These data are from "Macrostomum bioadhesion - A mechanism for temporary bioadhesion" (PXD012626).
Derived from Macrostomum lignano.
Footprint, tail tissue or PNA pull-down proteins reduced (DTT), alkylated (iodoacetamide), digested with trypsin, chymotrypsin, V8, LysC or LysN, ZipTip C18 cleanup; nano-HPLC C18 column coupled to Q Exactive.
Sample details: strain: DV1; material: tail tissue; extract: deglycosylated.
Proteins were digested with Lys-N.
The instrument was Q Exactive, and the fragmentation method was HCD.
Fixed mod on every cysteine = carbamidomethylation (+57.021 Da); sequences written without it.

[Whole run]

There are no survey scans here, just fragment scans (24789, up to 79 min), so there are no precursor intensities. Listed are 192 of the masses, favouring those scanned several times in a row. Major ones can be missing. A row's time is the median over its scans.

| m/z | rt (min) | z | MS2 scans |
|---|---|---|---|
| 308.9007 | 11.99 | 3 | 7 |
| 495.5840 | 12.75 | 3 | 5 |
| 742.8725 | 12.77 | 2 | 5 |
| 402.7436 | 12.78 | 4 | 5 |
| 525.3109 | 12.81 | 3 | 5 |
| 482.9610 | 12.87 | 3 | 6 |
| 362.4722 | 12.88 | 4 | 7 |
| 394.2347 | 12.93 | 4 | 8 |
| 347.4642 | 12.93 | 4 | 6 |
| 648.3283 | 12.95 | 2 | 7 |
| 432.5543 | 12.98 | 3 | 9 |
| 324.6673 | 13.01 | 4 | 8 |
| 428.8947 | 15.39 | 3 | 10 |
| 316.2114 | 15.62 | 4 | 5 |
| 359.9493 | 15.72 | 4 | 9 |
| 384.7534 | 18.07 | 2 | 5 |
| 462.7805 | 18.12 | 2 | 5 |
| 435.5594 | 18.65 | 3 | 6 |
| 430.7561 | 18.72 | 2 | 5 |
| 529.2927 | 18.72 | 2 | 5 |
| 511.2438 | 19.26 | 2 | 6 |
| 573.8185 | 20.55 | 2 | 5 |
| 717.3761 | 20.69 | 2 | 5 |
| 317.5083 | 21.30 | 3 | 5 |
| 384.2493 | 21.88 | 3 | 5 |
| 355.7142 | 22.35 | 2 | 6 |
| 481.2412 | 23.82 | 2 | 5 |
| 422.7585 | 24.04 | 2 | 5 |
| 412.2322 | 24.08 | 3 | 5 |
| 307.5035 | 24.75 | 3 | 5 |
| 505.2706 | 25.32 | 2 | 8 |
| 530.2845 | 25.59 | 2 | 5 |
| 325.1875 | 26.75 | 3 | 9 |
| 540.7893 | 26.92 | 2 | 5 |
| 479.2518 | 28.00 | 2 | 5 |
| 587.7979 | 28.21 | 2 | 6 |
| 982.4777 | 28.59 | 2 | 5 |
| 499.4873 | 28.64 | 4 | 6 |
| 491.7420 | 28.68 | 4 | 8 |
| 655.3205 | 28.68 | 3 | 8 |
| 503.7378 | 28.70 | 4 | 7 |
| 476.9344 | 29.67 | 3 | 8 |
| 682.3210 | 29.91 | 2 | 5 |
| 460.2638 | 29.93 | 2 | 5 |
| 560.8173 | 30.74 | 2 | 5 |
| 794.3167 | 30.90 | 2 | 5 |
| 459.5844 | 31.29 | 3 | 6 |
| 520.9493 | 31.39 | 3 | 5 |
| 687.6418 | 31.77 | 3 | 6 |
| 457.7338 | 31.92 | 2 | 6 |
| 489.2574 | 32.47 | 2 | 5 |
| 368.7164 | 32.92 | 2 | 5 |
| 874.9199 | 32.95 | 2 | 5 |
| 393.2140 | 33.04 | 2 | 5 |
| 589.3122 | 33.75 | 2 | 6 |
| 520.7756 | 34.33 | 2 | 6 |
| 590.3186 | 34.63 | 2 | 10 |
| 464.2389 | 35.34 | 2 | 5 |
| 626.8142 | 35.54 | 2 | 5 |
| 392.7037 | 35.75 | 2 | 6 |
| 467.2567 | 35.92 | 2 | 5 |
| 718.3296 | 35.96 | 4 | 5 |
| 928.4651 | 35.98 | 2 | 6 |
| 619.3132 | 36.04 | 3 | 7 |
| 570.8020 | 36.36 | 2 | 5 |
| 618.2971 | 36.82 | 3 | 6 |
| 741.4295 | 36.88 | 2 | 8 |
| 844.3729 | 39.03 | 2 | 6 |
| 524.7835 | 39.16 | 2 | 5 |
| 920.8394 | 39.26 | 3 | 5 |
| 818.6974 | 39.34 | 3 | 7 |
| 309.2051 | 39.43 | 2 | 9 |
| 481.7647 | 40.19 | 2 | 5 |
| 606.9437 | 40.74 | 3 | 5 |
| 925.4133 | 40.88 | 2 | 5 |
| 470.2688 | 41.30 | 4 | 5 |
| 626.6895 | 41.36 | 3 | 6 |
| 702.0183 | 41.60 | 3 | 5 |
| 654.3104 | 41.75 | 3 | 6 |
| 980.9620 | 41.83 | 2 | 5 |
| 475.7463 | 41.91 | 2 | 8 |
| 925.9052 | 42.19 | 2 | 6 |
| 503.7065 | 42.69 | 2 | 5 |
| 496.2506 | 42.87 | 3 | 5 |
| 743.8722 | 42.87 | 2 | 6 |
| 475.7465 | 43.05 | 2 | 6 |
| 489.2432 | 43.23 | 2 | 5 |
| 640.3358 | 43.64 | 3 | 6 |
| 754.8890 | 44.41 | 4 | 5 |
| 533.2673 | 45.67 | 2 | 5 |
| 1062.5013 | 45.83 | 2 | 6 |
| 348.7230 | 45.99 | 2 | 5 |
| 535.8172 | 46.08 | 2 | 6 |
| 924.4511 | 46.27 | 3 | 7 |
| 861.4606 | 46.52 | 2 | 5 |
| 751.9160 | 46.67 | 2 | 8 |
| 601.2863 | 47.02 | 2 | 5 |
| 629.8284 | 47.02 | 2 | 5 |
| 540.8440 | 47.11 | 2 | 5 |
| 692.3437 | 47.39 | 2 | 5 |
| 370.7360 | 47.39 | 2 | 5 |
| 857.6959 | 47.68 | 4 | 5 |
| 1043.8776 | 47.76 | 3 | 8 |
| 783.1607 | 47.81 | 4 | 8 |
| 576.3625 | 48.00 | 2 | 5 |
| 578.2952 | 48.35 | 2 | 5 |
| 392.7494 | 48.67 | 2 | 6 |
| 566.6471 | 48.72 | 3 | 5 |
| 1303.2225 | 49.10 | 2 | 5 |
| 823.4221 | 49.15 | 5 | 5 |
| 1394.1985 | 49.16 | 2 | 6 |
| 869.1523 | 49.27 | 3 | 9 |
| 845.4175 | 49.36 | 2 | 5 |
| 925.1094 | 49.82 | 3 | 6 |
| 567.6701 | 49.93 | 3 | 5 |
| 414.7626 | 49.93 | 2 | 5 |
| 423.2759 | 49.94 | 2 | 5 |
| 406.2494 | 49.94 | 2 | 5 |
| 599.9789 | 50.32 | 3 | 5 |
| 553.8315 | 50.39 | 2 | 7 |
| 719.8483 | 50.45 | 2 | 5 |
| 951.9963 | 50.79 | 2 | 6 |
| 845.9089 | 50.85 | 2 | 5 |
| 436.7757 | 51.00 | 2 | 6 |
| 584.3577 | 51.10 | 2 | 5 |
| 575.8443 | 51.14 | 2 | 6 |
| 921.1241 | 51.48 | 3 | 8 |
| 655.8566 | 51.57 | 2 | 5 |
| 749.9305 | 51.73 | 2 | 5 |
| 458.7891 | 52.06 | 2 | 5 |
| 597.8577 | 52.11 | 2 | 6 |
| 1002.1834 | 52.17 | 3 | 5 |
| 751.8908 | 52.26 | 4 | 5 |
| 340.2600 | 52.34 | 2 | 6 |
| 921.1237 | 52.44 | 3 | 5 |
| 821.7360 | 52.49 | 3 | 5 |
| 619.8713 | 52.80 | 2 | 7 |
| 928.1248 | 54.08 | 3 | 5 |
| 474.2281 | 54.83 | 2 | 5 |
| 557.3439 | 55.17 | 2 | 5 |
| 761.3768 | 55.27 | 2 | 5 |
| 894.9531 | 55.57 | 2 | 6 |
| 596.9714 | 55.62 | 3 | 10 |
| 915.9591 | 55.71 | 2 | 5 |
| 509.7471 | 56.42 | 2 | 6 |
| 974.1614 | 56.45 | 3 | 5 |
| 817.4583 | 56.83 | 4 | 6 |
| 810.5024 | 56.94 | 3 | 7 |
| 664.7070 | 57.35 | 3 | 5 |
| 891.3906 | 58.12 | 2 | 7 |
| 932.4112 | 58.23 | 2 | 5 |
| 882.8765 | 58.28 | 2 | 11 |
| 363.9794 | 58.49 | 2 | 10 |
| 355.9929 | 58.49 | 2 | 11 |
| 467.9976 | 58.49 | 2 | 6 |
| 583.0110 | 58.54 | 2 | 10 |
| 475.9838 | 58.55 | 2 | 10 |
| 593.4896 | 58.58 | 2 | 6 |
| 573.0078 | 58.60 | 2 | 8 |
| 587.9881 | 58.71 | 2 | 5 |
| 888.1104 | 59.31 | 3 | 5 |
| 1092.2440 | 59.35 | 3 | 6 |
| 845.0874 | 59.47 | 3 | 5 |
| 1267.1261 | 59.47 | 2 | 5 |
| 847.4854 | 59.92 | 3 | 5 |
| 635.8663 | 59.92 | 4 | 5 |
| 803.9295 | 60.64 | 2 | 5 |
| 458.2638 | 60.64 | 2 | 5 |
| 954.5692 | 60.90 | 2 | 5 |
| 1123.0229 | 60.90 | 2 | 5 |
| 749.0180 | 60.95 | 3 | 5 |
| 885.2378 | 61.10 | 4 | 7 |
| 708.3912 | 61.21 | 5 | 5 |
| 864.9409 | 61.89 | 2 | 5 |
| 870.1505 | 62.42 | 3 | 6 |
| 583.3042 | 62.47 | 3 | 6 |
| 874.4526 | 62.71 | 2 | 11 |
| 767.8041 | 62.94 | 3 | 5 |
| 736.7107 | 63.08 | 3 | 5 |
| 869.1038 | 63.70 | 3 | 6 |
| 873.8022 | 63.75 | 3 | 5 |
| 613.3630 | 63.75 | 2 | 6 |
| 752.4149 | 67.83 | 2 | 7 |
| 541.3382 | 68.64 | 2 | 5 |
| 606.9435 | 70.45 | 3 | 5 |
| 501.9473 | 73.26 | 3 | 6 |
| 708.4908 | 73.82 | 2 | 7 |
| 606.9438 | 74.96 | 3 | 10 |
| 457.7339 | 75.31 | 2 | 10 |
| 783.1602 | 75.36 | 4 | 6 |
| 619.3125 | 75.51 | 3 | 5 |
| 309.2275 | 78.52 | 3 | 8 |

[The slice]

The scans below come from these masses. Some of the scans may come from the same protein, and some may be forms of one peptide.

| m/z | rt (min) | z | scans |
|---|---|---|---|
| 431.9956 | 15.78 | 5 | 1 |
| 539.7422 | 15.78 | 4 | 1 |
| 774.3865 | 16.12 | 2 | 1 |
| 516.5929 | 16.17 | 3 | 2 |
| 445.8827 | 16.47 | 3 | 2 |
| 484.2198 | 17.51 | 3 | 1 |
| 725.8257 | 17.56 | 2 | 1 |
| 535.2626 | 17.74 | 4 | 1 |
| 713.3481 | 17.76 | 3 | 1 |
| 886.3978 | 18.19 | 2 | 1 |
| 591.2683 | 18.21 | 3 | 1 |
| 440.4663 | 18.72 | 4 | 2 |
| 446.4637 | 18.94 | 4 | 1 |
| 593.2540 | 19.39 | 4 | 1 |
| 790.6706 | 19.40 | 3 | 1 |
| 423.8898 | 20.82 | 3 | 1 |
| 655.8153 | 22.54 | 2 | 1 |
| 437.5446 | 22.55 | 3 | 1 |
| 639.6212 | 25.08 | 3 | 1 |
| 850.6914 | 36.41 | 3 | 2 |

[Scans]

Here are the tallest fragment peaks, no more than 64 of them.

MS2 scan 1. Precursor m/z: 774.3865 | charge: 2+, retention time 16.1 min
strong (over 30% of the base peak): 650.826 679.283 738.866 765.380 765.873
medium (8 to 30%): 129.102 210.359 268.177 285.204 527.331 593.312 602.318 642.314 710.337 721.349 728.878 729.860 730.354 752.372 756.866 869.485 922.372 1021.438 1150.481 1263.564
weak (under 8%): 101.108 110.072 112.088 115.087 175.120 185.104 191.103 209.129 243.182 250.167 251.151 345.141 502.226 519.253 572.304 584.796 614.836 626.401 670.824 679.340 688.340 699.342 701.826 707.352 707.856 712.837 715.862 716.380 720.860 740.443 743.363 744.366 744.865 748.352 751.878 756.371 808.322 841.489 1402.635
Marked peaks: 191.103: y2+; 519.253: y5+; 679.283: y6+; 808.322: y7+; 922.372: y8+; 1021.438: y9+; 1150.481: y10+; 1263.564: y11+; 710.337: y12++; 285.204: b2+; 527.331: b4+; 626.401: b5+; 740.443: b6+; 869.485: b7+; 593.312: b9++; 650.826: b10++; 679.340: b11++; 729.860: b12++; 345.141: y4-H2O+; 502.226: y5-NH3+; 1402.635: y12-NH3+; 701.826: y12-NH3++; 268.177: b2-NH3+; 584.796: b9-NH3++; 642.314: b10-NH3++; 670.824: b11-NH3++; 720.860: b12-H2O++; 721.349: b12-NH3++; 101.108: a1+; 841.489: a7+; 765.380: p-H2O++; 765.873: p-NH3++; 112.088: imm. R-NH3
First choice: KRIEVNECRDGTA
Confidence in the match: 99%
Other possibilities: none close
Source protein: Adhesion protein 1 (A0A411ACX2)

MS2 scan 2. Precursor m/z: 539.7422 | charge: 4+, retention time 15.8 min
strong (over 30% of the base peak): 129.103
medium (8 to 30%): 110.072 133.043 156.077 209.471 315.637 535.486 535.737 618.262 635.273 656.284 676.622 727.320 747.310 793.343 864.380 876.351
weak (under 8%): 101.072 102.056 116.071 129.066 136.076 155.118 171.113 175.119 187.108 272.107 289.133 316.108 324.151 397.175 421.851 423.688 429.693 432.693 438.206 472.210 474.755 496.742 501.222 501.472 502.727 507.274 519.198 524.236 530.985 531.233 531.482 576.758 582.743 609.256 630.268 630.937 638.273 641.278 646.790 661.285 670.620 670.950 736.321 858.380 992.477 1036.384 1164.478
Marked peaks: 156.077: y1+; 316.108: y2+; 472.210: y3+; 635.273: y4+; 736.321: y5+; 793.343: y6+; 397.175: y6++; 864.380: y7+; 432.693: y7++; 992.477: y8+; 496.742: y8++; 576.758: y9++; 641.278: y10++; 676.622: y16+++; 324.151: b5++; 438.206: b7++; 502.727: b8++; 1164.478: b9+; 582.743: b9++; 646.790: b10++; 423.688: y7-H2O++; 630.268: b5-NH3+; 315.637: b5-NH3++; 858.380: b7-NH3+; 429.693: b7-NH3++; 638.273: b10-NH3++; 535.486: p-NH3++++; 101.072: internal AG-CO; 129.066: internal AG; 289.133: internal CK; 519.198: internal SCRD; 102.056: imm. E; 110.072: imm. H; 133.043: imm. C(cam); 136.076: imm. Y; 535.737: p-NH3++++ isotope
First choice: KSCRDIDECKAGTYRCH
Confidence in the match: 98%
Other possibilities: none close
Source protein: Adhesion protein 1 (A0A411ACX2)

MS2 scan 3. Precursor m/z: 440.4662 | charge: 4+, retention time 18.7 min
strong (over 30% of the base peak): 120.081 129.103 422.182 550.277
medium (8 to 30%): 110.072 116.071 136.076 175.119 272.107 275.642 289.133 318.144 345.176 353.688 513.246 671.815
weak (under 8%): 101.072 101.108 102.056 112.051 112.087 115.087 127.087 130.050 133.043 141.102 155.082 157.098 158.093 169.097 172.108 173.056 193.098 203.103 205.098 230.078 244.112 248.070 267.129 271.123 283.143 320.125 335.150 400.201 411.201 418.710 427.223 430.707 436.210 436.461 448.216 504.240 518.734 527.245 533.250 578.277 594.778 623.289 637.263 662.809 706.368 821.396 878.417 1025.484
Marked peaks: 175.119: y1+; 335.150: y2+; 422.182: y3+; 550.277: y4+; 275.642: y4++; 706.368: y6+; 353.688: y6++; 821.396: y7+; 411.201: y7++; 878.417: y8+; 1025.484: y9+; 513.246: y9++; 594.778: y10++; 623.289: y11++; 671.815: y12++; 448.216: y12+++; 289.133: b2+; 527.245: b9++; 158.093: y1-NH3+; 533.250: y4-NH3+; 267.129: y4-NH3++; 345.176: y6-NH3++; 430.707: y8-H2O++; 504.240: y9-H2O++; 662.809: y12-H2O++; 271.123: b2-H2O+; 272.107: b2-NH3+; 400.201: b3-NH3+; 518.734: b9-NH3++; 101.108: a1+; 436.210: p-NH3++++; 127.087: internal PG-CO; 129.103: internal GV-CO; 155.082: internal PG; 157.098: internal GV; 173.056: internal GD; 205.098: internal FG; 230.078: internal GDG; 248.070: internal SC; 318.144: internal PGY; 320.125: internal FGD; 637.263: internal PGYFGD; 112.087: imm. R-NH3; 120.081: imm. F; 133.043: imm. C(cam); 136.076: imm. Y; 436.461: p-NH3++++ isotope
First choice: KCKPGYFGDGVKSCR
Confidence in the match: 99%
Other possibilities: none close
Source protein: Adhesion protein 1 (A0A411ACX2)

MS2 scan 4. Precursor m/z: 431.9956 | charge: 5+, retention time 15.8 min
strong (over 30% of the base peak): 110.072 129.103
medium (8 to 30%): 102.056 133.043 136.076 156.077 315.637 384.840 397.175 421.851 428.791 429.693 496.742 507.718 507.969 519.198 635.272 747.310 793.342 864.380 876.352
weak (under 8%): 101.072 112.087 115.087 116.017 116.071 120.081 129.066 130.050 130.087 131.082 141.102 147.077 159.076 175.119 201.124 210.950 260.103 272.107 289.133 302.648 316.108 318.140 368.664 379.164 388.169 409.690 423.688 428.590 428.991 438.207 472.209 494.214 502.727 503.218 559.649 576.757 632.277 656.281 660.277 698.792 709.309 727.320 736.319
The same neutral mass as scan 2, in a different charge state and at about the same time. Recurring here: that scan's y3+, y4+, y5+, y6+, y6++, y7+, y8++ and y9++.
Marked peaks: 156.077: y1+; 316.108: y2+; 472.209: y3+; 635.272: y4+; 318.140: y4++; 736.319: y5+; 368.664: y5++; 793.342: y6+; 397.175: y6++; 864.380: y7+; 496.742: y8++; 576.757: y9++; 384.840: y9+++; 698.792: y11++; 438.207: b7++; 502.727: b8++; 388.169: y6-H2O++; 423.688: y7-H2O++; 632.277: y10-H2O++; 315.637: b5-NH3++; 429.693: b7-NH3++; 494.214: b8-NH3++; 428.590: p-NH3^5; 101.072: internal AG-CO; 129.066: internal AG; 131.082: internal GT-CO; 159.076: internal GT; 289.133: internal CK; 519.198: internal SCRD; 102.056: imm. E; 110.072: imm. H; 112.087: imm. R-NH3; 133.043: imm. C(cam); 136.076: imm. Y; 428.791: p-NH3^5 isotope; 428.991: p-NH3^5 2nd isotope
First choice: KSCRDIDECKAGTYRCH
Confidence in the match: 98%
Other possibilities: none close
Source protein: Adhesion protein 1 (A0A411ACX2)

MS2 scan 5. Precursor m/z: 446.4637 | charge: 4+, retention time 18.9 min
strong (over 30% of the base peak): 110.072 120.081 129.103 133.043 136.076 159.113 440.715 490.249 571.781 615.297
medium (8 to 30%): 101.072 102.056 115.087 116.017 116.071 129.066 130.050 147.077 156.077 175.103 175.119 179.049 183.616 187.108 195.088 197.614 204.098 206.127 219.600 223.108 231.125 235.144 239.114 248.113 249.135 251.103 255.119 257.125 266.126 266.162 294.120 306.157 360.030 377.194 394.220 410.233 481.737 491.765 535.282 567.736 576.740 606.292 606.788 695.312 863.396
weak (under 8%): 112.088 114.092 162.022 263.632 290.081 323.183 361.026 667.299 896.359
Marked peaks: 179.049: y1+; 667.299: y5+; 440.715: y7++; 490.249: y8++; 571.781: y9++; 615.297: y10++; 695.312: y11++; 266.162: b2+; 323.183: b3+; 394.220: b4+; 197.614: b4++; 290.081: y2-NH3+; 863.396: y7-NH3+; 481.737: y8-NH3++; 606.292: y10-H2O++; 606.788: y10-NH3++; 249.135: b2-NH3+; 306.157: b3-NH3+; 377.194: b4-NH3+; 129.066: internal GA; 195.088: internal HG; 223.108: internal SY-CO; 251.103: internal SY; 266.126: internal HGA; 101.072: imm. Q; 110.072: imm. H; 112.088: imm. R-NH3; 120.081: imm. F; 133.043: imm. C(cam); 136.076: imm. Y
First choice: KHGACSYVGRGRFQC
Confidence in the match: 99%
Other possibilities: none close
Source protein: Adhesion protein 1 (A0A411ACX2)

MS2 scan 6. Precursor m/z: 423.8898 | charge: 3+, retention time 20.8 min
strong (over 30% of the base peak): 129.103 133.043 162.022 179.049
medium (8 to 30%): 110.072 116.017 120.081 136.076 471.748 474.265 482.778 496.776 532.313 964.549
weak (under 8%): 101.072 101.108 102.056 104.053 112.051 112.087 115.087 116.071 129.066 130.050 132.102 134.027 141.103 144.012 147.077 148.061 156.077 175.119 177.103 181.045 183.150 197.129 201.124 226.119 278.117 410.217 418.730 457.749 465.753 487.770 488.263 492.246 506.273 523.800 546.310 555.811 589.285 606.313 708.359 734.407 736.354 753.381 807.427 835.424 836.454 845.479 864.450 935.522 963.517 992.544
Marked peaks: 179.049: y1+; 278.117: y2+; 129.103: b2++; 845.479: b8+; 992.544: b9+; 496.776: b9++; 546.310: b10++; 487.770: b9-H2O++; 488.263: b9-NH3++; 101.108: a1+; 964.549: a9+; 112.087: imm. R-NH3; 120.081: imm. F; 133.043: imm. C(cam)
First choice: KKGFRGNGFVC
Confidence in the match: 90%
Other possibilities: none close
Source protein: Adhesion protein 1 (A0A411ACX2)

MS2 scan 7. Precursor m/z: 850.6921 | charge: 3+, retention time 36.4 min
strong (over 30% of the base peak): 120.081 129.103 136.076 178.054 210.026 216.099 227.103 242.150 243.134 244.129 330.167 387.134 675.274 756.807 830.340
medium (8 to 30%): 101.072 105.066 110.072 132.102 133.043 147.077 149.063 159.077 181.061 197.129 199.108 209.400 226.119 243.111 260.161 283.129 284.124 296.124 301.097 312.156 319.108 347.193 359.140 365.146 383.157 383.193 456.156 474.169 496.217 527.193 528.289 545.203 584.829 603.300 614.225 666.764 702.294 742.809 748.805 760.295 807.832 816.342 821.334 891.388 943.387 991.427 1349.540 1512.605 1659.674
Marked peaks: 132.102: y1+; 260.161: y2+; 347.193: y3+; 891.388: y8+; 528.289: b5+; 991.427: b9+; 496.217: b9++; 1349.540: b12+; 675.274: b12++; 1512.605: b13+; 756.807: b13++; 1659.674: b14+; 830.340: b14++; 943.387: b16++; 242.150: y2-H2O+; 243.134: y2-NH3+; 330.167: y3-NH3+; 666.764: b12-NH3++; 821.334: b14-H2O++; 301.097: internal CSA-H2O; 319.108: internal CSA; 387.134: internal PEC; 474.169: internal PECS; 545.203: internal PECSA; 101.072: imm. Q; 120.081: imm. F; 133.043: imm. C(cam); 136.076: imm. Y
First choice: KARGDTCSDENDYFPECSASQL
Confidence in the match: 90%
Other possibilities: none close
Source protein: Adhesion protein 1 (A0A411ACX2)

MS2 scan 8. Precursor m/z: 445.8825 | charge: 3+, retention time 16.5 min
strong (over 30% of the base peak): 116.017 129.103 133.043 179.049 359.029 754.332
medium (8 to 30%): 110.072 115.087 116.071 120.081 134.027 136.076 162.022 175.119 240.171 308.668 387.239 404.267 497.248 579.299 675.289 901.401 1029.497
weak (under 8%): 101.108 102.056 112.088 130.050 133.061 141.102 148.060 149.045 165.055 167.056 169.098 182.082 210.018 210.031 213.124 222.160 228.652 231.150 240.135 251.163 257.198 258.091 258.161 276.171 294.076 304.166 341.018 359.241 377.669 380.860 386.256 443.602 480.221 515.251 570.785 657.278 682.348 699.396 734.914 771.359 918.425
Marked peaks: 179.049: y1+; 294.076: y2+; 675.289: y6+; 257.198: b2+; 129.103: b2++; 404.267: b3+; 251.163: b4++; 579.299: b10++; 657.278: y6-H2O+; 240.171: b2-NH3+; 386.256: b3-H2O+; 387.239: b3-NH3+; 570.785: b10-NH3++; 101.108: a1+; 497.248: internal PRGAD; 112.088: imm. R-NH3; 120.081: imm. F; 133.043: imm. C(cam)
First choice: KKFPCPRGADC
Confidence in the match: 99%
Other possibilities: none close
Source protein: Adhesion protein 1 (A0A411ACX2)

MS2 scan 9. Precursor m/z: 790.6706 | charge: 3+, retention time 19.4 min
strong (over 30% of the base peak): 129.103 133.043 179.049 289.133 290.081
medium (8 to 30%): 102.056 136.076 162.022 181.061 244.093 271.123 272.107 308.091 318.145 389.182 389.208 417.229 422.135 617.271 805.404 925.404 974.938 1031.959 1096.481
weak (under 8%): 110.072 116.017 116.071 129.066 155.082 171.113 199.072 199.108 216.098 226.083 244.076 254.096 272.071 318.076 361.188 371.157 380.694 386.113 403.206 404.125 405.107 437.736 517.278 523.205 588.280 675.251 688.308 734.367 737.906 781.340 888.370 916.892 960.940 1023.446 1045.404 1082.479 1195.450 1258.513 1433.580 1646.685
Marked peaks: 179.049: y1+; 308.091: y2+; 422.135: y3+; 1195.450: y10+; 289.133: b2+; 417.229: b3+; 734.367: b6+; 805.404: b7+; 403.206: b7++; 588.280: b11++; 925.404: b17++; 974.938: b18++; 1031.959: b19++; 1096.481: b20++; 290.081: y2-H2O+; 404.125: y3-H2O+; 405.107: y3-NH3+; 675.251: y12-H2O++; 271.123: b2-H2O+; 272.107: b2-NH3+; 916.892: b17-NH3++; 1023.446: b19-NH3++; 155.082: internal PG; 171.113: internal PT-CO; 199.108: internal PT; 216.098: internal NE-CO; 226.083: internal NE-H2O; 244.093: internal NE; 318.145: internal PGY; 371.157: internal PTGD; 389.182: internal PGYA; 102.056: imm. E; 133.043: imm. C(cam); 136.076: imm. Y
First choice: KCKPGYAPTGDGGRCEDVNEC
Confidence in the match: 90%
Other possibilities: none close
Source protein: Adhesion protein 1 (A0A411ACX2)

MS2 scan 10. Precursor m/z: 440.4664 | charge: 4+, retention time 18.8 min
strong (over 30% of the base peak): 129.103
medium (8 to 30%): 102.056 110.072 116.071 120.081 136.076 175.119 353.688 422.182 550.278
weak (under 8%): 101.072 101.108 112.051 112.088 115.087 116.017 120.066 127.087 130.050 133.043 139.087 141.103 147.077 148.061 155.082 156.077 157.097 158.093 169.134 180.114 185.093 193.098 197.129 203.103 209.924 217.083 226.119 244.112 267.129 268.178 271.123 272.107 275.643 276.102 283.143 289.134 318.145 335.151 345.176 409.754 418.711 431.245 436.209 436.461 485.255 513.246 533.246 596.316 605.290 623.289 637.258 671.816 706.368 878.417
Same precursor as scan 3 and at about the same time. Recurring here: scan 3's y4+, y4++, y6+, y6++, y8+, y9++, y11++ and y12++.
Marked peaks: 175.119: y1+; 335.151: y2+; 422.182: y3+; 550.278: y4+; 275.643: y4++; 706.368: y6+; 353.688: y6++; 878.417: y8+; 513.246: y9++; 623.289: y11++; 671.816: y12++; 289.134: b2+; 605.290: b11++; 158.093: y1-NH3+; 533.246: y4-NH3+; 267.129: y4-NH3++; 345.176: y6-NH3++; 271.123: b2-H2O+; 272.107: b2-NH3+; 101.108: a1+; 436.209: p-NH3++++; 127.087: internal PG-CO; 129.103: internal GV-CO; 155.082: internal PG; 157.097: internal GV; 318.145: internal PGY; 637.258: internal PGYFGD; 112.088: imm. R-NH3; 120.081: imm. F; 133.043: imm. C(cam); 136.076: imm. Y; 436.461: p-NH3++++ isotope
First choice: KCKPGYFGDGVKSCR
Confidence in the match: 99%
Other possibilities: none close
Source protein: Adhesion protein 1 (A0A411ACX2)

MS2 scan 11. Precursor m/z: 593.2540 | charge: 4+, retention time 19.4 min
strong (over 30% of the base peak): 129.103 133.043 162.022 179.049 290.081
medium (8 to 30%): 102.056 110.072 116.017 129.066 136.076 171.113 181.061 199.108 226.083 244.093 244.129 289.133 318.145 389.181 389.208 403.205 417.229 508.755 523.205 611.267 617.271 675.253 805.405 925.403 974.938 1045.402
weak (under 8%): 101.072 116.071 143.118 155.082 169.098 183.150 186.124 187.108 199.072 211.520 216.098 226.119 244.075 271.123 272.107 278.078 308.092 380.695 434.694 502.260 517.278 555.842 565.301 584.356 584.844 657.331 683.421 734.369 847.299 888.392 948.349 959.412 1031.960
Same neutral mass as scan 9, at another charge and at about the same time. The peaks in common include that scan's b6+, b7+, b7++, b17++, b18++, b19++, y1+ and y2+.
Marked peaks: 179.049: y1+; 308.092: y2+; 289.133: b2+; 417.229: b3+; 734.369: b6+; 805.405: b7+; 403.205: b7++; 502.260: b9++; 925.403: b17++; 617.271: b17+++; 974.938: b18++; 1031.960: b19++; 290.081: y2-H2O+; 675.253: y12-H2O++; 271.123: b2-H2O+; 272.107: b2-NH3+; 318.145: internal PGY; 389.181: internal PGYA; 102.056: imm. E; 133.043: imm. C(cam); 136.076: imm. Y
First choice: KCKPGYAPTGDGGRCEDVNEC
Confidence in the match: 90%
Other possibilities: none close
Source protein: Adhesion protein 1 (A0A411ACX2)

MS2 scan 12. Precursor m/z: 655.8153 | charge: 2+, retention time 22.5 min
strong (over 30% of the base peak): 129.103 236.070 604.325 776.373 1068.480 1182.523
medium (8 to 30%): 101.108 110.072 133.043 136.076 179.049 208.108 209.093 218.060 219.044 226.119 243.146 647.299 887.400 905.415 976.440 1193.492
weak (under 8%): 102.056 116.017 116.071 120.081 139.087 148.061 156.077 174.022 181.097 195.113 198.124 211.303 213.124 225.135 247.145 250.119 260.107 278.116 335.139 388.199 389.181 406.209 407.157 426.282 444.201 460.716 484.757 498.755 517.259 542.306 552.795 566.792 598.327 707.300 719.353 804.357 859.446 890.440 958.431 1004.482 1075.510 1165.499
Marked peaks: 179.049: y1+; 278.116: y2+; 604.325: y5+; 719.353: y6+; 776.373: y7+; 905.415: y8+; 1068.480: y9+; 1182.523: y10+; 243.146: b2+; 406.209: b3+; 707.300: b6+; 460.716: b8++; 517.259: b9++; 566.792: b10++; 260.107: y2-H2O+; 887.400: y8-H2O+; 1165.499: y10-NH3+; 225.135: b2-H2O+; 226.119: b2-NH3+; 388.199: b3-H2O+; 389.181: b3-NH3+; 101.108: a1+; 647.299: p-NH3++; 407.157: internal NYE; 426.282: internal GRLV; 102.056: imm. E; 133.043: imm. C(cam); 136.076: imm. Y
First choice: KNYEGDGRLVC
Confidence in the match: 99%
Other possibilities: none close
Source protein: Adhesion protein 1 (A0A411ACX2)
Likely co-fragmented peptide: KVDCTAETAVCG (2+), giving 236.070: y2+; 335.139: y3+; 804.357: b7+; 976.440: b9+; 1075.510: b10+

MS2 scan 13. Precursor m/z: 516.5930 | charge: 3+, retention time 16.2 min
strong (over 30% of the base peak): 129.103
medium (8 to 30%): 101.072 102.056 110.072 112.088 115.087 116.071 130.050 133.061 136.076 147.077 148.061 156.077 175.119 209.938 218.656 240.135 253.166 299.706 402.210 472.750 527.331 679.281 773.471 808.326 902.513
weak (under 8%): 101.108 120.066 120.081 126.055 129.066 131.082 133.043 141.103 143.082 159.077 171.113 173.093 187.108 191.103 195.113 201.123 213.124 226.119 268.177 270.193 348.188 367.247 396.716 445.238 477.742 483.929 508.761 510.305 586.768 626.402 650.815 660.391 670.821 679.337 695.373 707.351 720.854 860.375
The same neutral mass as scan 1, at another charge and at about the same time. Shared peaks include that scan's b4+, b5+, b11++, y2+, y6+ and y7+.
Marked peaks: 191.103: y2+; 679.281: y6+; 808.326: y7+; 527.331: b4+; 626.402: b5+; 679.337: b11++; 173.093: y2-H2O+; 268.177: b2-NH3+; 510.305: b4-NH3+; 670.821: b11-NH3++; 720.854: b12-H2O++; 101.108: a1+; 102.056: imm. E; 112.088: imm. R-NH3; 133.043: imm. C(cam)
First choice: KRIEVNECRDGTA
Confidence in the match: 90%
Other possibilities: none close
Source protein: Adhesion protein 1 (A0A411ACX2)

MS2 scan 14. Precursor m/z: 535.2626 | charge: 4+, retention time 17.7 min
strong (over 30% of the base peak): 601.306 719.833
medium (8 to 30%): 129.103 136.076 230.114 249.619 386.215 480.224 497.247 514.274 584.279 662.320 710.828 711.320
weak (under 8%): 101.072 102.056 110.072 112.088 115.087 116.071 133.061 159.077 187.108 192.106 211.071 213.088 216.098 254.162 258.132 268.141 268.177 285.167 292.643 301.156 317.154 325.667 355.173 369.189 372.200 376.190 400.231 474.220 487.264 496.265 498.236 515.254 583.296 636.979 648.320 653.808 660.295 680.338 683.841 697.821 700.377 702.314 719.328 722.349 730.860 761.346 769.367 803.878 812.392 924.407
Marked peaks: 133.061: y1+; 230.114: y2+; 386.215: y3+; 514.274: y4+; 601.306: y5+; 301.156: y5++; 700.377: y6+; 680.338: y12++; 730.860: y13++; 812.392: y14++; 400.231: b3+; 515.254: b4+; 258.132: b4++; 662.320: b11++; 719.833: b12++; 480.224: b12+++; 769.367: b13++; 636.979: b16+++; 213.088: y2-NH3+; 369.189: y3-NH3+; 496.265: y4-H2O+; 583.296: y5-H2O+; 584.279: y5-NH3+; 292.643: y5-NH3++; 722.349: y13-NH3++; 268.177: b2-NH3+; 192.106: b3-NH3++; 497.247: b4-H2O+; 498.236: b4-NH3+; 249.619: b4-NH3++; 653.808: b11-NH3++; 710.828: b12-H2O++; 711.320: b12-NH3++; 803.878: b14-H2O++; 487.264: a4+; 159.077: internal TG; 187.108: internal VS; 216.098: internal SQ; 254.162: internal RP; 285.167: internal QR; 372.200: internal SQR; 101.072: imm. Q; 102.056: imm. E; 112.088: imm. R-NH3; 136.076: imm. Y
First choice: KRDDYTTRTGEDVSQRPN
Confidence in the match: 99%
Other possibilities: none close
Source protein: Adhesion protein 1 (A0A411ACX2)

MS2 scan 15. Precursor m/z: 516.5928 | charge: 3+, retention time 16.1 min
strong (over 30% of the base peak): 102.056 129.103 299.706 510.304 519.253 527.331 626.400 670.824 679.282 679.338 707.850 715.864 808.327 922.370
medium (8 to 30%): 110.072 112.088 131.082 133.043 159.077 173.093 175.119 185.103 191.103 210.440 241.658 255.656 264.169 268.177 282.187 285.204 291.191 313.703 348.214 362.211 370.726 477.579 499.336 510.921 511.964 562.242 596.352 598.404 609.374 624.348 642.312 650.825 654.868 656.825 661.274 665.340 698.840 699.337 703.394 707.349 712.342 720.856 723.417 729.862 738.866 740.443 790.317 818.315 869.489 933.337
Same precursor as scan 13 and at about the same time. Shared peaks include that scan's b4+, b5+, b11++, y2+, y6+ and y7+.
Marked peaks: 191.103: y2+; 519.253: y5+; 679.282: y6+; 808.327: y7+; 922.370: y8+; 285.204: b2+; 527.331: b4+; 264.169: b4++; 626.400: b5+; 313.703: b5++; 740.443: b6+; 370.726: b6++; 869.489: b7+; 650.825: b10++; 679.338: b11++; 729.862: b12++; 173.093: y2-H2O+; 661.274: y6-H2O+; 790.317: y7-H2O+; 268.177: b2-NH3+; 510.304: b4-NH3+; 255.656: b4-NH3++; 609.374: b5-NH3+; 723.417: b6-NH3+; 362.211: b6-NH3++; 642.312: b10-NH3++; 670.824: b11-NH3++; 720.856: b12-H2O++; 499.336: a4+; 598.404: a5+; 510.921: p-NH3+++; 131.082: internal GT-CO; 159.077: internal GT; 102.056: imm. E; 112.088: imm. R-NH3; 133.043: imm. C(cam)
First choice: KRIEVNECRDGTA
Confidence in the match: 99%
Other possibilities: none close
Source protein: Adhesion protein 1 (A0A411ACX2)

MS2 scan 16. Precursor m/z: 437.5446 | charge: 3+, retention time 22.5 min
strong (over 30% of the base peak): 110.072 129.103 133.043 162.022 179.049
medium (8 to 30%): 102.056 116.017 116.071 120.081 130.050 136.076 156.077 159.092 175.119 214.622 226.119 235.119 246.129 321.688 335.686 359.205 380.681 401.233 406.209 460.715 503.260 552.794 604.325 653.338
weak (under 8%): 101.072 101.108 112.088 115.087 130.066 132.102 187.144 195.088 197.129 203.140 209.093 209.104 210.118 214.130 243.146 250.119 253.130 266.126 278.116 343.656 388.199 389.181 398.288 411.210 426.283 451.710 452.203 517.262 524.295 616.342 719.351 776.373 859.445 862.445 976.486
Same neutral mass as scan 12, in a different charge state and at about the same time. Shared peaks include that scan's b3+, b8++, b9++, y1+, y2+, y5+, y6+ and y7+.
Marked peaks: 179.049: y1+; 278.116: y2+; 604.325: y5+; 719.351: y6+; 776.373: y7+; 243.146: b2+; 406.209: b3+; 460.715: b8++; 517.262: b9++; 226.119: b2-NH3+; 388.199: b3-H2O+; 389.181: b3-NH3+; 451.710: b8-H2O++; 452.203: b8-NH3++; 101.108: a1+; 426.283: internal GRLV; 102.056: imm. E; 112.088: imm. R-NH3; 133.043: imm. C(cam); 136.076: imm. Y
First choice: KNYEGDGRLVC
Confidence in the match: 99%
Other possibilities: none close
Source protein: Adhesion protein 1 (A0A411ACX2)

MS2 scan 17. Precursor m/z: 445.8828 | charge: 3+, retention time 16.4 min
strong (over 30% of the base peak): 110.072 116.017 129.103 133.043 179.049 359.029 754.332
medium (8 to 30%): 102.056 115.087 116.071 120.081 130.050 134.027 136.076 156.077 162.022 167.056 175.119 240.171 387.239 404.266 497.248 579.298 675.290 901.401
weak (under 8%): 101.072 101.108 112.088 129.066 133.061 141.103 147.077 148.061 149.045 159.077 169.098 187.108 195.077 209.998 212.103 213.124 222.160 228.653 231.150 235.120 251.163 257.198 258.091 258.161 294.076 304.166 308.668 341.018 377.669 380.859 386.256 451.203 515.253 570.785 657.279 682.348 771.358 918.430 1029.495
Same precursor as scan 8 and at about the same time. The peaks in common include scan 8's b2+, b2++, b3+, b4++, b10++, y1+, y2+ and y6+.
Marked peaks: 179.049: y1+; 294.076: y2+; 675.290: y6+; 257.198: b2+; 129.103: b2++; 404.266: b3+; 251.163: b4++; 579.298: b10++; 657.279: y6-H2O+; 240.171: b2-NH3+; 386.256: b3-H2O+; 387.239: b3-NH3+; 570.785: b10-NH3++; 101.108: a1+; 497.248: internal PRGAD; 112.088: imm. R-NH3; 120.081: imm. F; 133.043: imm. C(cam)
First choice: KKFPCPRGADC
Confidence in the match: 99%
Other possibilities: none close
Source protein: Adhesion protein 1 (A0A411ACX2)

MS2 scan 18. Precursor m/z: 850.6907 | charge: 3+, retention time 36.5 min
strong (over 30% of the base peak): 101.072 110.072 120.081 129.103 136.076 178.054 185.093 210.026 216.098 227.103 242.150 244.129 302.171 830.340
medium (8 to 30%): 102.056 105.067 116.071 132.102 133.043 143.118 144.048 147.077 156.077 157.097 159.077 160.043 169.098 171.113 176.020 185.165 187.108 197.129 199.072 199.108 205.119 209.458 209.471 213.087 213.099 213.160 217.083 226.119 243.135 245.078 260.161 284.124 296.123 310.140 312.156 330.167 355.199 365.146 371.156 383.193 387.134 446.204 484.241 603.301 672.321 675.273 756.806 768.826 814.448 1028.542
Same precursor as scan 7 and at about the same time. The peaks in common include scan 7's b12++, b13++, b14++, y1+ and y2+.
Marked peaks: 132.102: y1+; 260.161: y2+; 675.273: b12++; 756.806: b13++; 830.340: b14++; 242.150: y2-H2O+; 243.135: y2-NH3+; 330.167: y3-NH3+; 101.072: imm. Q; 102.056: imm. E; 120.081: imm. F; 133.043: imm. C(cam); 136.076: imm. Y
First choice: KARGDTCSDENDYFPECSASQL
Confidence in the match: 60%
Other possibilities: none close
Source protein: Adhesion protein 1 (A0A411ACX2), if the peptide is right

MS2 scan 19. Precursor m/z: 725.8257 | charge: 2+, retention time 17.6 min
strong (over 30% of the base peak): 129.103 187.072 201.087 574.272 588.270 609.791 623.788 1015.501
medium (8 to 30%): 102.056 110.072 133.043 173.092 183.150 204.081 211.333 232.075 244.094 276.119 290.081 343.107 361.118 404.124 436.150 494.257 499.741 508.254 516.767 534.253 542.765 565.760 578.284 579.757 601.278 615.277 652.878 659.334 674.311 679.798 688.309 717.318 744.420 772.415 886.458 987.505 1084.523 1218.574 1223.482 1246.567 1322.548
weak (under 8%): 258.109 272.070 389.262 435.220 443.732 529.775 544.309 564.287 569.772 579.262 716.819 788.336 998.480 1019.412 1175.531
Marked peaks: 276.119: y3+; 436.150: y4+; 1223.482: y10+; 1322.548: y11+; 544.309: b4+; 659.334: b5+; 772.415: b6+; 886.458: b7+; 443.732: b7++; 1015.501: b8+; 508.254: b8++; 1175.531: b9+; 588.270: b9++; 1246.567: b10+; 623.788: b10++; 688.309: b11++; 187.072: y2-H2O+; 258.109: y3-H2O+; 435.220: b7-NH3++; 998.480: b8-NH3+; 499.741: b8-NH3++; 579.262: b9-H2O++; 579.757: b9-NH3++; 615.277: b10-NH3++; 679.798: b11-NH3++; 744.420: a6+; 987.505: a8+; 1218.574: a10+; 716.819: p-H2O++; 717.318: p-NH3++; 173.092: internal AE-CO; 201.087: internal AE; 204.081: internal CA-CO; 232.075: internal CA; 244.094: internal NE; 272.070: internal EC-H2O; 290.081: internal EC; 343.107: internal ECA-H2O; 361.118: internal ECA; 404.124: internal NEC; 102.056: imm. E; 133.043: imm. C(cam)
First choice: KVCRDINECAEG
Confidence in the match: 99%
Other possibilities: none close
Source protein: Adhesion protein 1 (A0A411ACX2)

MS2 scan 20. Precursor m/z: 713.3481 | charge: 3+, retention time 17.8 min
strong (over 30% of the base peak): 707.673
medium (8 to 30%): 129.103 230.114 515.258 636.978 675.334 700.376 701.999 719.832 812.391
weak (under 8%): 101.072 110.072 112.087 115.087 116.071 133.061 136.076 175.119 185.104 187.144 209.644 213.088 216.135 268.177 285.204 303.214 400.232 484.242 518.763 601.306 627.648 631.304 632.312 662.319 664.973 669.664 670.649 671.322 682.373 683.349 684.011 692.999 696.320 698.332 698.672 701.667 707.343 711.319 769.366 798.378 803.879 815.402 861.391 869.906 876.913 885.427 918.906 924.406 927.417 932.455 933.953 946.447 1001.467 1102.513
Same neutral mass as scan 14, at another charge and at about the same time. The peaks in common include scan 14's b11++, b12++, b13++, y1+, y2+, y5+, y6+ and y14++.
Marked peaks: 133.061: y1+; 230.114: y2+; 601.306: y5+; 700.376: y6+; 815.402: y7+; 1001.467: y9+; 1102.513: y10+; 812.391: y14++; 869.906: y15++; 927.417: y16++; 670.649: y17+++; 285.204: b2+; 400.232: b3+; 515.258: b4+; 518.763: b8++; 662.319: b11++; 719.832: b12++; 769.366: b13++; 876.913: b15++; 213.088: y2-NH3+; 683.349: y6-NH3+; 798.378: y7-NH3+; 861.391: y15-NH3++; 918.906: y16-NH3++; 268.177: b2-NH3+; 711.319: b12-NH3++; 803.879: b14-H2O++; 946.447: b16-NH3++; 707.343: p-H2O+++; 707.673: p-NH3+++; 101.072: imm. Q; 112.087: imm. R-NH3; 136.076: imm. Y
First choice: KRDDYTTRTGEDVSQRPN
Confidence in the match: 99%
Other possibilities: none close
Source protein: Adhesion protein 1 (A0A411ACX2)

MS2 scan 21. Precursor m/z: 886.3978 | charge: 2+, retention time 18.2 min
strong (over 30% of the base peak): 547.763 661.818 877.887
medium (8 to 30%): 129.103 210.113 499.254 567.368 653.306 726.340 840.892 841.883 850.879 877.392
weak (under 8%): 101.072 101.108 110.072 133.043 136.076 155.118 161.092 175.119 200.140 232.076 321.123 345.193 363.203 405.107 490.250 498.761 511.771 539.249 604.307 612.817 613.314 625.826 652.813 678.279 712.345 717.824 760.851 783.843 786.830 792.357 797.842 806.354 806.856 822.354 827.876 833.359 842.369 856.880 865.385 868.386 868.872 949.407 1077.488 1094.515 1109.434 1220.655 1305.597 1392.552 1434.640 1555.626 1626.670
Marked peaks: 161.092: y2+; 321.123: y3+; 678.279: y6+; 949.407: y8+; 1109.434: y9+; 786.830: y13++; 822.354: y14++; 200.140: b2+; 363.203: b3+; 490.250: b8++; 1094.515: b9+; 547.763: b9++; 604.307: b10++; 661.818: b11++; 726.340: b12++; 806.354: b13++; 841.883: b14++; 1392.552: y12-NH3+; 1555.626: y13-NH3+; 1626.670: y14-NH3+; 345.193: b3-H2O+; 1077.488: b9-NH3+; 539.249: b9-NH3++; 1305.597: b11-NH3+; 652.813: b11-H2O++; 653.306: b11-NH3++; 1434.640: b12-NH3+; 717.824: b12-NH3++; 797.842: b13-NH3++; 833.359: b14-NH3++; 101.108: a1+; 877.392: p-H2O++; 877.887: p-NH3++; 232.076: internal CA; 405.107: internal DEC; 133.043: imm. C(cam); 136.076: imm. Y; 806.856: b13++ isotope
First choice: KAYGSRCRDIDECAA
Confidence in the match: 99%
Other possibilities: none close
Source protein: Adhesion protein 1 (A0A411ACX2)

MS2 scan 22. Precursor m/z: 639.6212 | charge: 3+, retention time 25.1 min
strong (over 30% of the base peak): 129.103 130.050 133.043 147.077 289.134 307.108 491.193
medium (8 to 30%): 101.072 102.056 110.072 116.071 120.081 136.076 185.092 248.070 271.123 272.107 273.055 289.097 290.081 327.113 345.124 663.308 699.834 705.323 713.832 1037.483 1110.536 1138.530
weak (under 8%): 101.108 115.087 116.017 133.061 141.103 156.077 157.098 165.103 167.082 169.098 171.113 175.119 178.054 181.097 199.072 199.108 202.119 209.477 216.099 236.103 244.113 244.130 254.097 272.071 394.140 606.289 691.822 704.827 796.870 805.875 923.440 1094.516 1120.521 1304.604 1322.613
Marked peaks: 147.077: y1+; 307.108: y2+; 394.140: y3+; 491.193: y4+; 289.134: b2+; 606.289: b10++; 663.308: b11++; 713.832: b12++; 805.875: b14++; 130.050: y1-NH3+; 289.097: y2-H2O+; 290.081: y2-NH3+; 271.123: b2-H2O+; 272.107: b2-NH3+; 704.827: b12-H2O++; 705.323: b12-NH3++; 796.870: b14-H2O++; 101.108: a1+; 141.103: internal PA-CO; 157.098: internal PS-CO; 167.082: internal PS-H2O; 169.098: internal PA; 171.113: internal TP-CO; 181.097: internal TP-H2O; 185.092: internal PS; 199.108: internal TP; 216.099: internal NT; 248.070: internal SC; 327.113: internal PSC-H2O; 345.124: internal PSC; 101.072: imm. Q; 120.081: imm. F; 133.043: imm. C(cam); 136.076: imm. Y
First choice: KCPANSRYSFNTPSCQ
Confidence in the match: 90%
Other possibilities: none close
Source protein: Adhesion protein 1 (A0A411ACX2)

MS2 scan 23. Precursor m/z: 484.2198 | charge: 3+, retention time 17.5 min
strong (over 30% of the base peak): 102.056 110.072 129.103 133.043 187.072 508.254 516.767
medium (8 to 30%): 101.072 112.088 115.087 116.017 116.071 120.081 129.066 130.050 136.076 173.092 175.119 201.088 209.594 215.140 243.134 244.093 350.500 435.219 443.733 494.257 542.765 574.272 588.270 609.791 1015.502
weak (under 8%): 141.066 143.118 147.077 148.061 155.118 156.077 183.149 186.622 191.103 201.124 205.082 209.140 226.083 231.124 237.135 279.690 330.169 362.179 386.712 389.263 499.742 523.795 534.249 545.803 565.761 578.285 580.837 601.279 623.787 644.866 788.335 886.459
Same neutral mass as scan 19, in a different charge state and at about the same time. The peaks in common include that scan's b7+, b7++, b8+, b8++, b9++ and b10++.
Marked peaks: 205.082: y2+; 330.169: b5++; 386.712: b6++; 886.459: b7+; 443.733: b7++; 1015.502: b8+; 508.254: b8++; 588.270: b9++; 623.787: b10++; 187.072: y2-H2O+; 435.219: b7-NH3++; 499.742: b8-NH3++; 102.056: imm. E; 112.088: imm. R-NH3; 133.043: imm. C(cam)
First choice: KVCRDINECAEG
Confidence in the match: 99%
Other possibilities: none close
Source protein: Adhesion protein 1 (A0A411ACX2)

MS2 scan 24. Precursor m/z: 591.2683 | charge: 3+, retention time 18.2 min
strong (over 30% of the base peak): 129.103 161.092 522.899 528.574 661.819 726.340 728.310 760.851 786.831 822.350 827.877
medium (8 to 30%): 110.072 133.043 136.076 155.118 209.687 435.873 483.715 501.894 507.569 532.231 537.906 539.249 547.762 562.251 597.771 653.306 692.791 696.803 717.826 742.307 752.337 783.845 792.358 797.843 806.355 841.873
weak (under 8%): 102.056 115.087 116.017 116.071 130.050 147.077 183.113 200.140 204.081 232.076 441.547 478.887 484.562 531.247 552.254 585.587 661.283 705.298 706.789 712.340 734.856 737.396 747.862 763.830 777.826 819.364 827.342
The same neutral mass as scan 21, in a different charge state and at about the same time. Shared peaks include scan 21's b9++, b11++, b12++, b13++, b14++, y2+, y13++ and y14++.
Marked peaks: 161.092: y2+; 705.298: y12++; 786.831: y13++; 822.350: y14++; 200.140: b2+; 547.762: b9++; 661.819: b11++; 726.340: b12++; 806.355: b13++; 841.873: b14++; 777.826: y13-H2O++; 183.113: b2-NH3+; 539.249: b9-NH3++; 653.306: b11-NH3++; 717.826: b12-NH3++; 797.843: b13-NH3++; 585.587: p-NH3+++; 102.056: imm. E; 133.043: imm. C(cam); 136.076: imm. Y
First choice: KAYGSRCRDIDECAA
Confidence in the match: 99%
Other possibilities: none close
Source protein: Adhesion protein 1 (A0A411ACX2)

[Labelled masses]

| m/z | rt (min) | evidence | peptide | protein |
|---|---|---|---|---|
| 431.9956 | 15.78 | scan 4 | KSCRDIDECKAGTYRCH | Adhesion protein 1 (A0A411ACX2) |
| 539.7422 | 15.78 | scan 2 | KSCRDIDECKAGTYRCH | Adhesion protein 1 (A0A411ACX2) |
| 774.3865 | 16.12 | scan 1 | KRIEVNECRDGTA | Adhesion protein 1 (A0A411ACX2) |
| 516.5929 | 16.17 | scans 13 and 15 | KRIEVNECRDGTA | Adhesion protein 1 (A0A411ACX2) |
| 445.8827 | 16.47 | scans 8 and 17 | KKFPCPRGADC | Adhesion protein 1 (A0A411ACX2) |
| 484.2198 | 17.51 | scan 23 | KVCRDINECAEG | Adhesion protein 1 (A0A411ACX2) |
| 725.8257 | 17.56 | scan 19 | KVCRDINECAEG | Adhesion protein 1 (A0A411ACX2) |
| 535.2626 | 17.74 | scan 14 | KRDDYTTRTGEDVSQRPN | Adhesion protein 1 (A0A411ACX2) |
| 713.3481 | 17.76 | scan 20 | KRDDYTTRTGEDVSQRPN | Adhesion protein 1 (A0A411ACX2) |
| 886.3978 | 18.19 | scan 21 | KAYGSRCRDIDECAA | Adhesion protein 1 (A0A411ACX2) |
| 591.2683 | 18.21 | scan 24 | KAYGSRCRDIDECAA | Adhesion protein 1 (A0A411ACX2) |
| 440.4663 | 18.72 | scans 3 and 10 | KCKPGYFGDGVKSCR | Adhesion protein 1 (A0A411ACX2) |
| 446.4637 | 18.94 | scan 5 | KHGACSYVGRGRFQC | Adhesion protein 1 (A0A411ACX2) |
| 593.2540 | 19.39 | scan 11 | KCKPGYAPTGDGGRCEDVNEC | Adhesion protein 1 (A0A411ACX2) |
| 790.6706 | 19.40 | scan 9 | KCKPGYAPTGDGGRCEDVNEC | Adhesion protein 1 (A0A411ACX2) |
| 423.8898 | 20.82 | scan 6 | KKGFRGNGFVC | Adhesion protein 1 (A0A411ACX2) |
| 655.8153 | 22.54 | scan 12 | KNYEGDGRLVC | Adhesion protein 1 (A0A411ACX2) |
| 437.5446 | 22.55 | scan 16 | KNYEGDGRLVC | Adhesion protein 1 (A0A411ACX2) |
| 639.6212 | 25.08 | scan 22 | KCPANSRYSFNTPSCQ | Adhesion protein 1 (A0A411ACX2) |
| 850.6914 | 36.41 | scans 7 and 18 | KARGDTCSDENDYFPECSASQL | Adhesion protein 1 (A0A411ACX2) |

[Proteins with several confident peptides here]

- Scans 1, 2, 3, 4, 5, 6, 7, 8, 9, 10, 11, 12, 13, 14, 15, 16, 17, 19, 20, 21, 22, 23 and 24: 13 peptides of Adhesion protein 1 (A0A411ACX2). These scans cover residues 2999-3028, 3192-3209, 3230-3251, 3335-3350, 3455-3469, 3539-3559, 3585-3595, 3998-4009, 4080-4096, 4125-4137, 4176-4186 and 4239-4249 of its 5407 residues. Scan 18 may belong here too.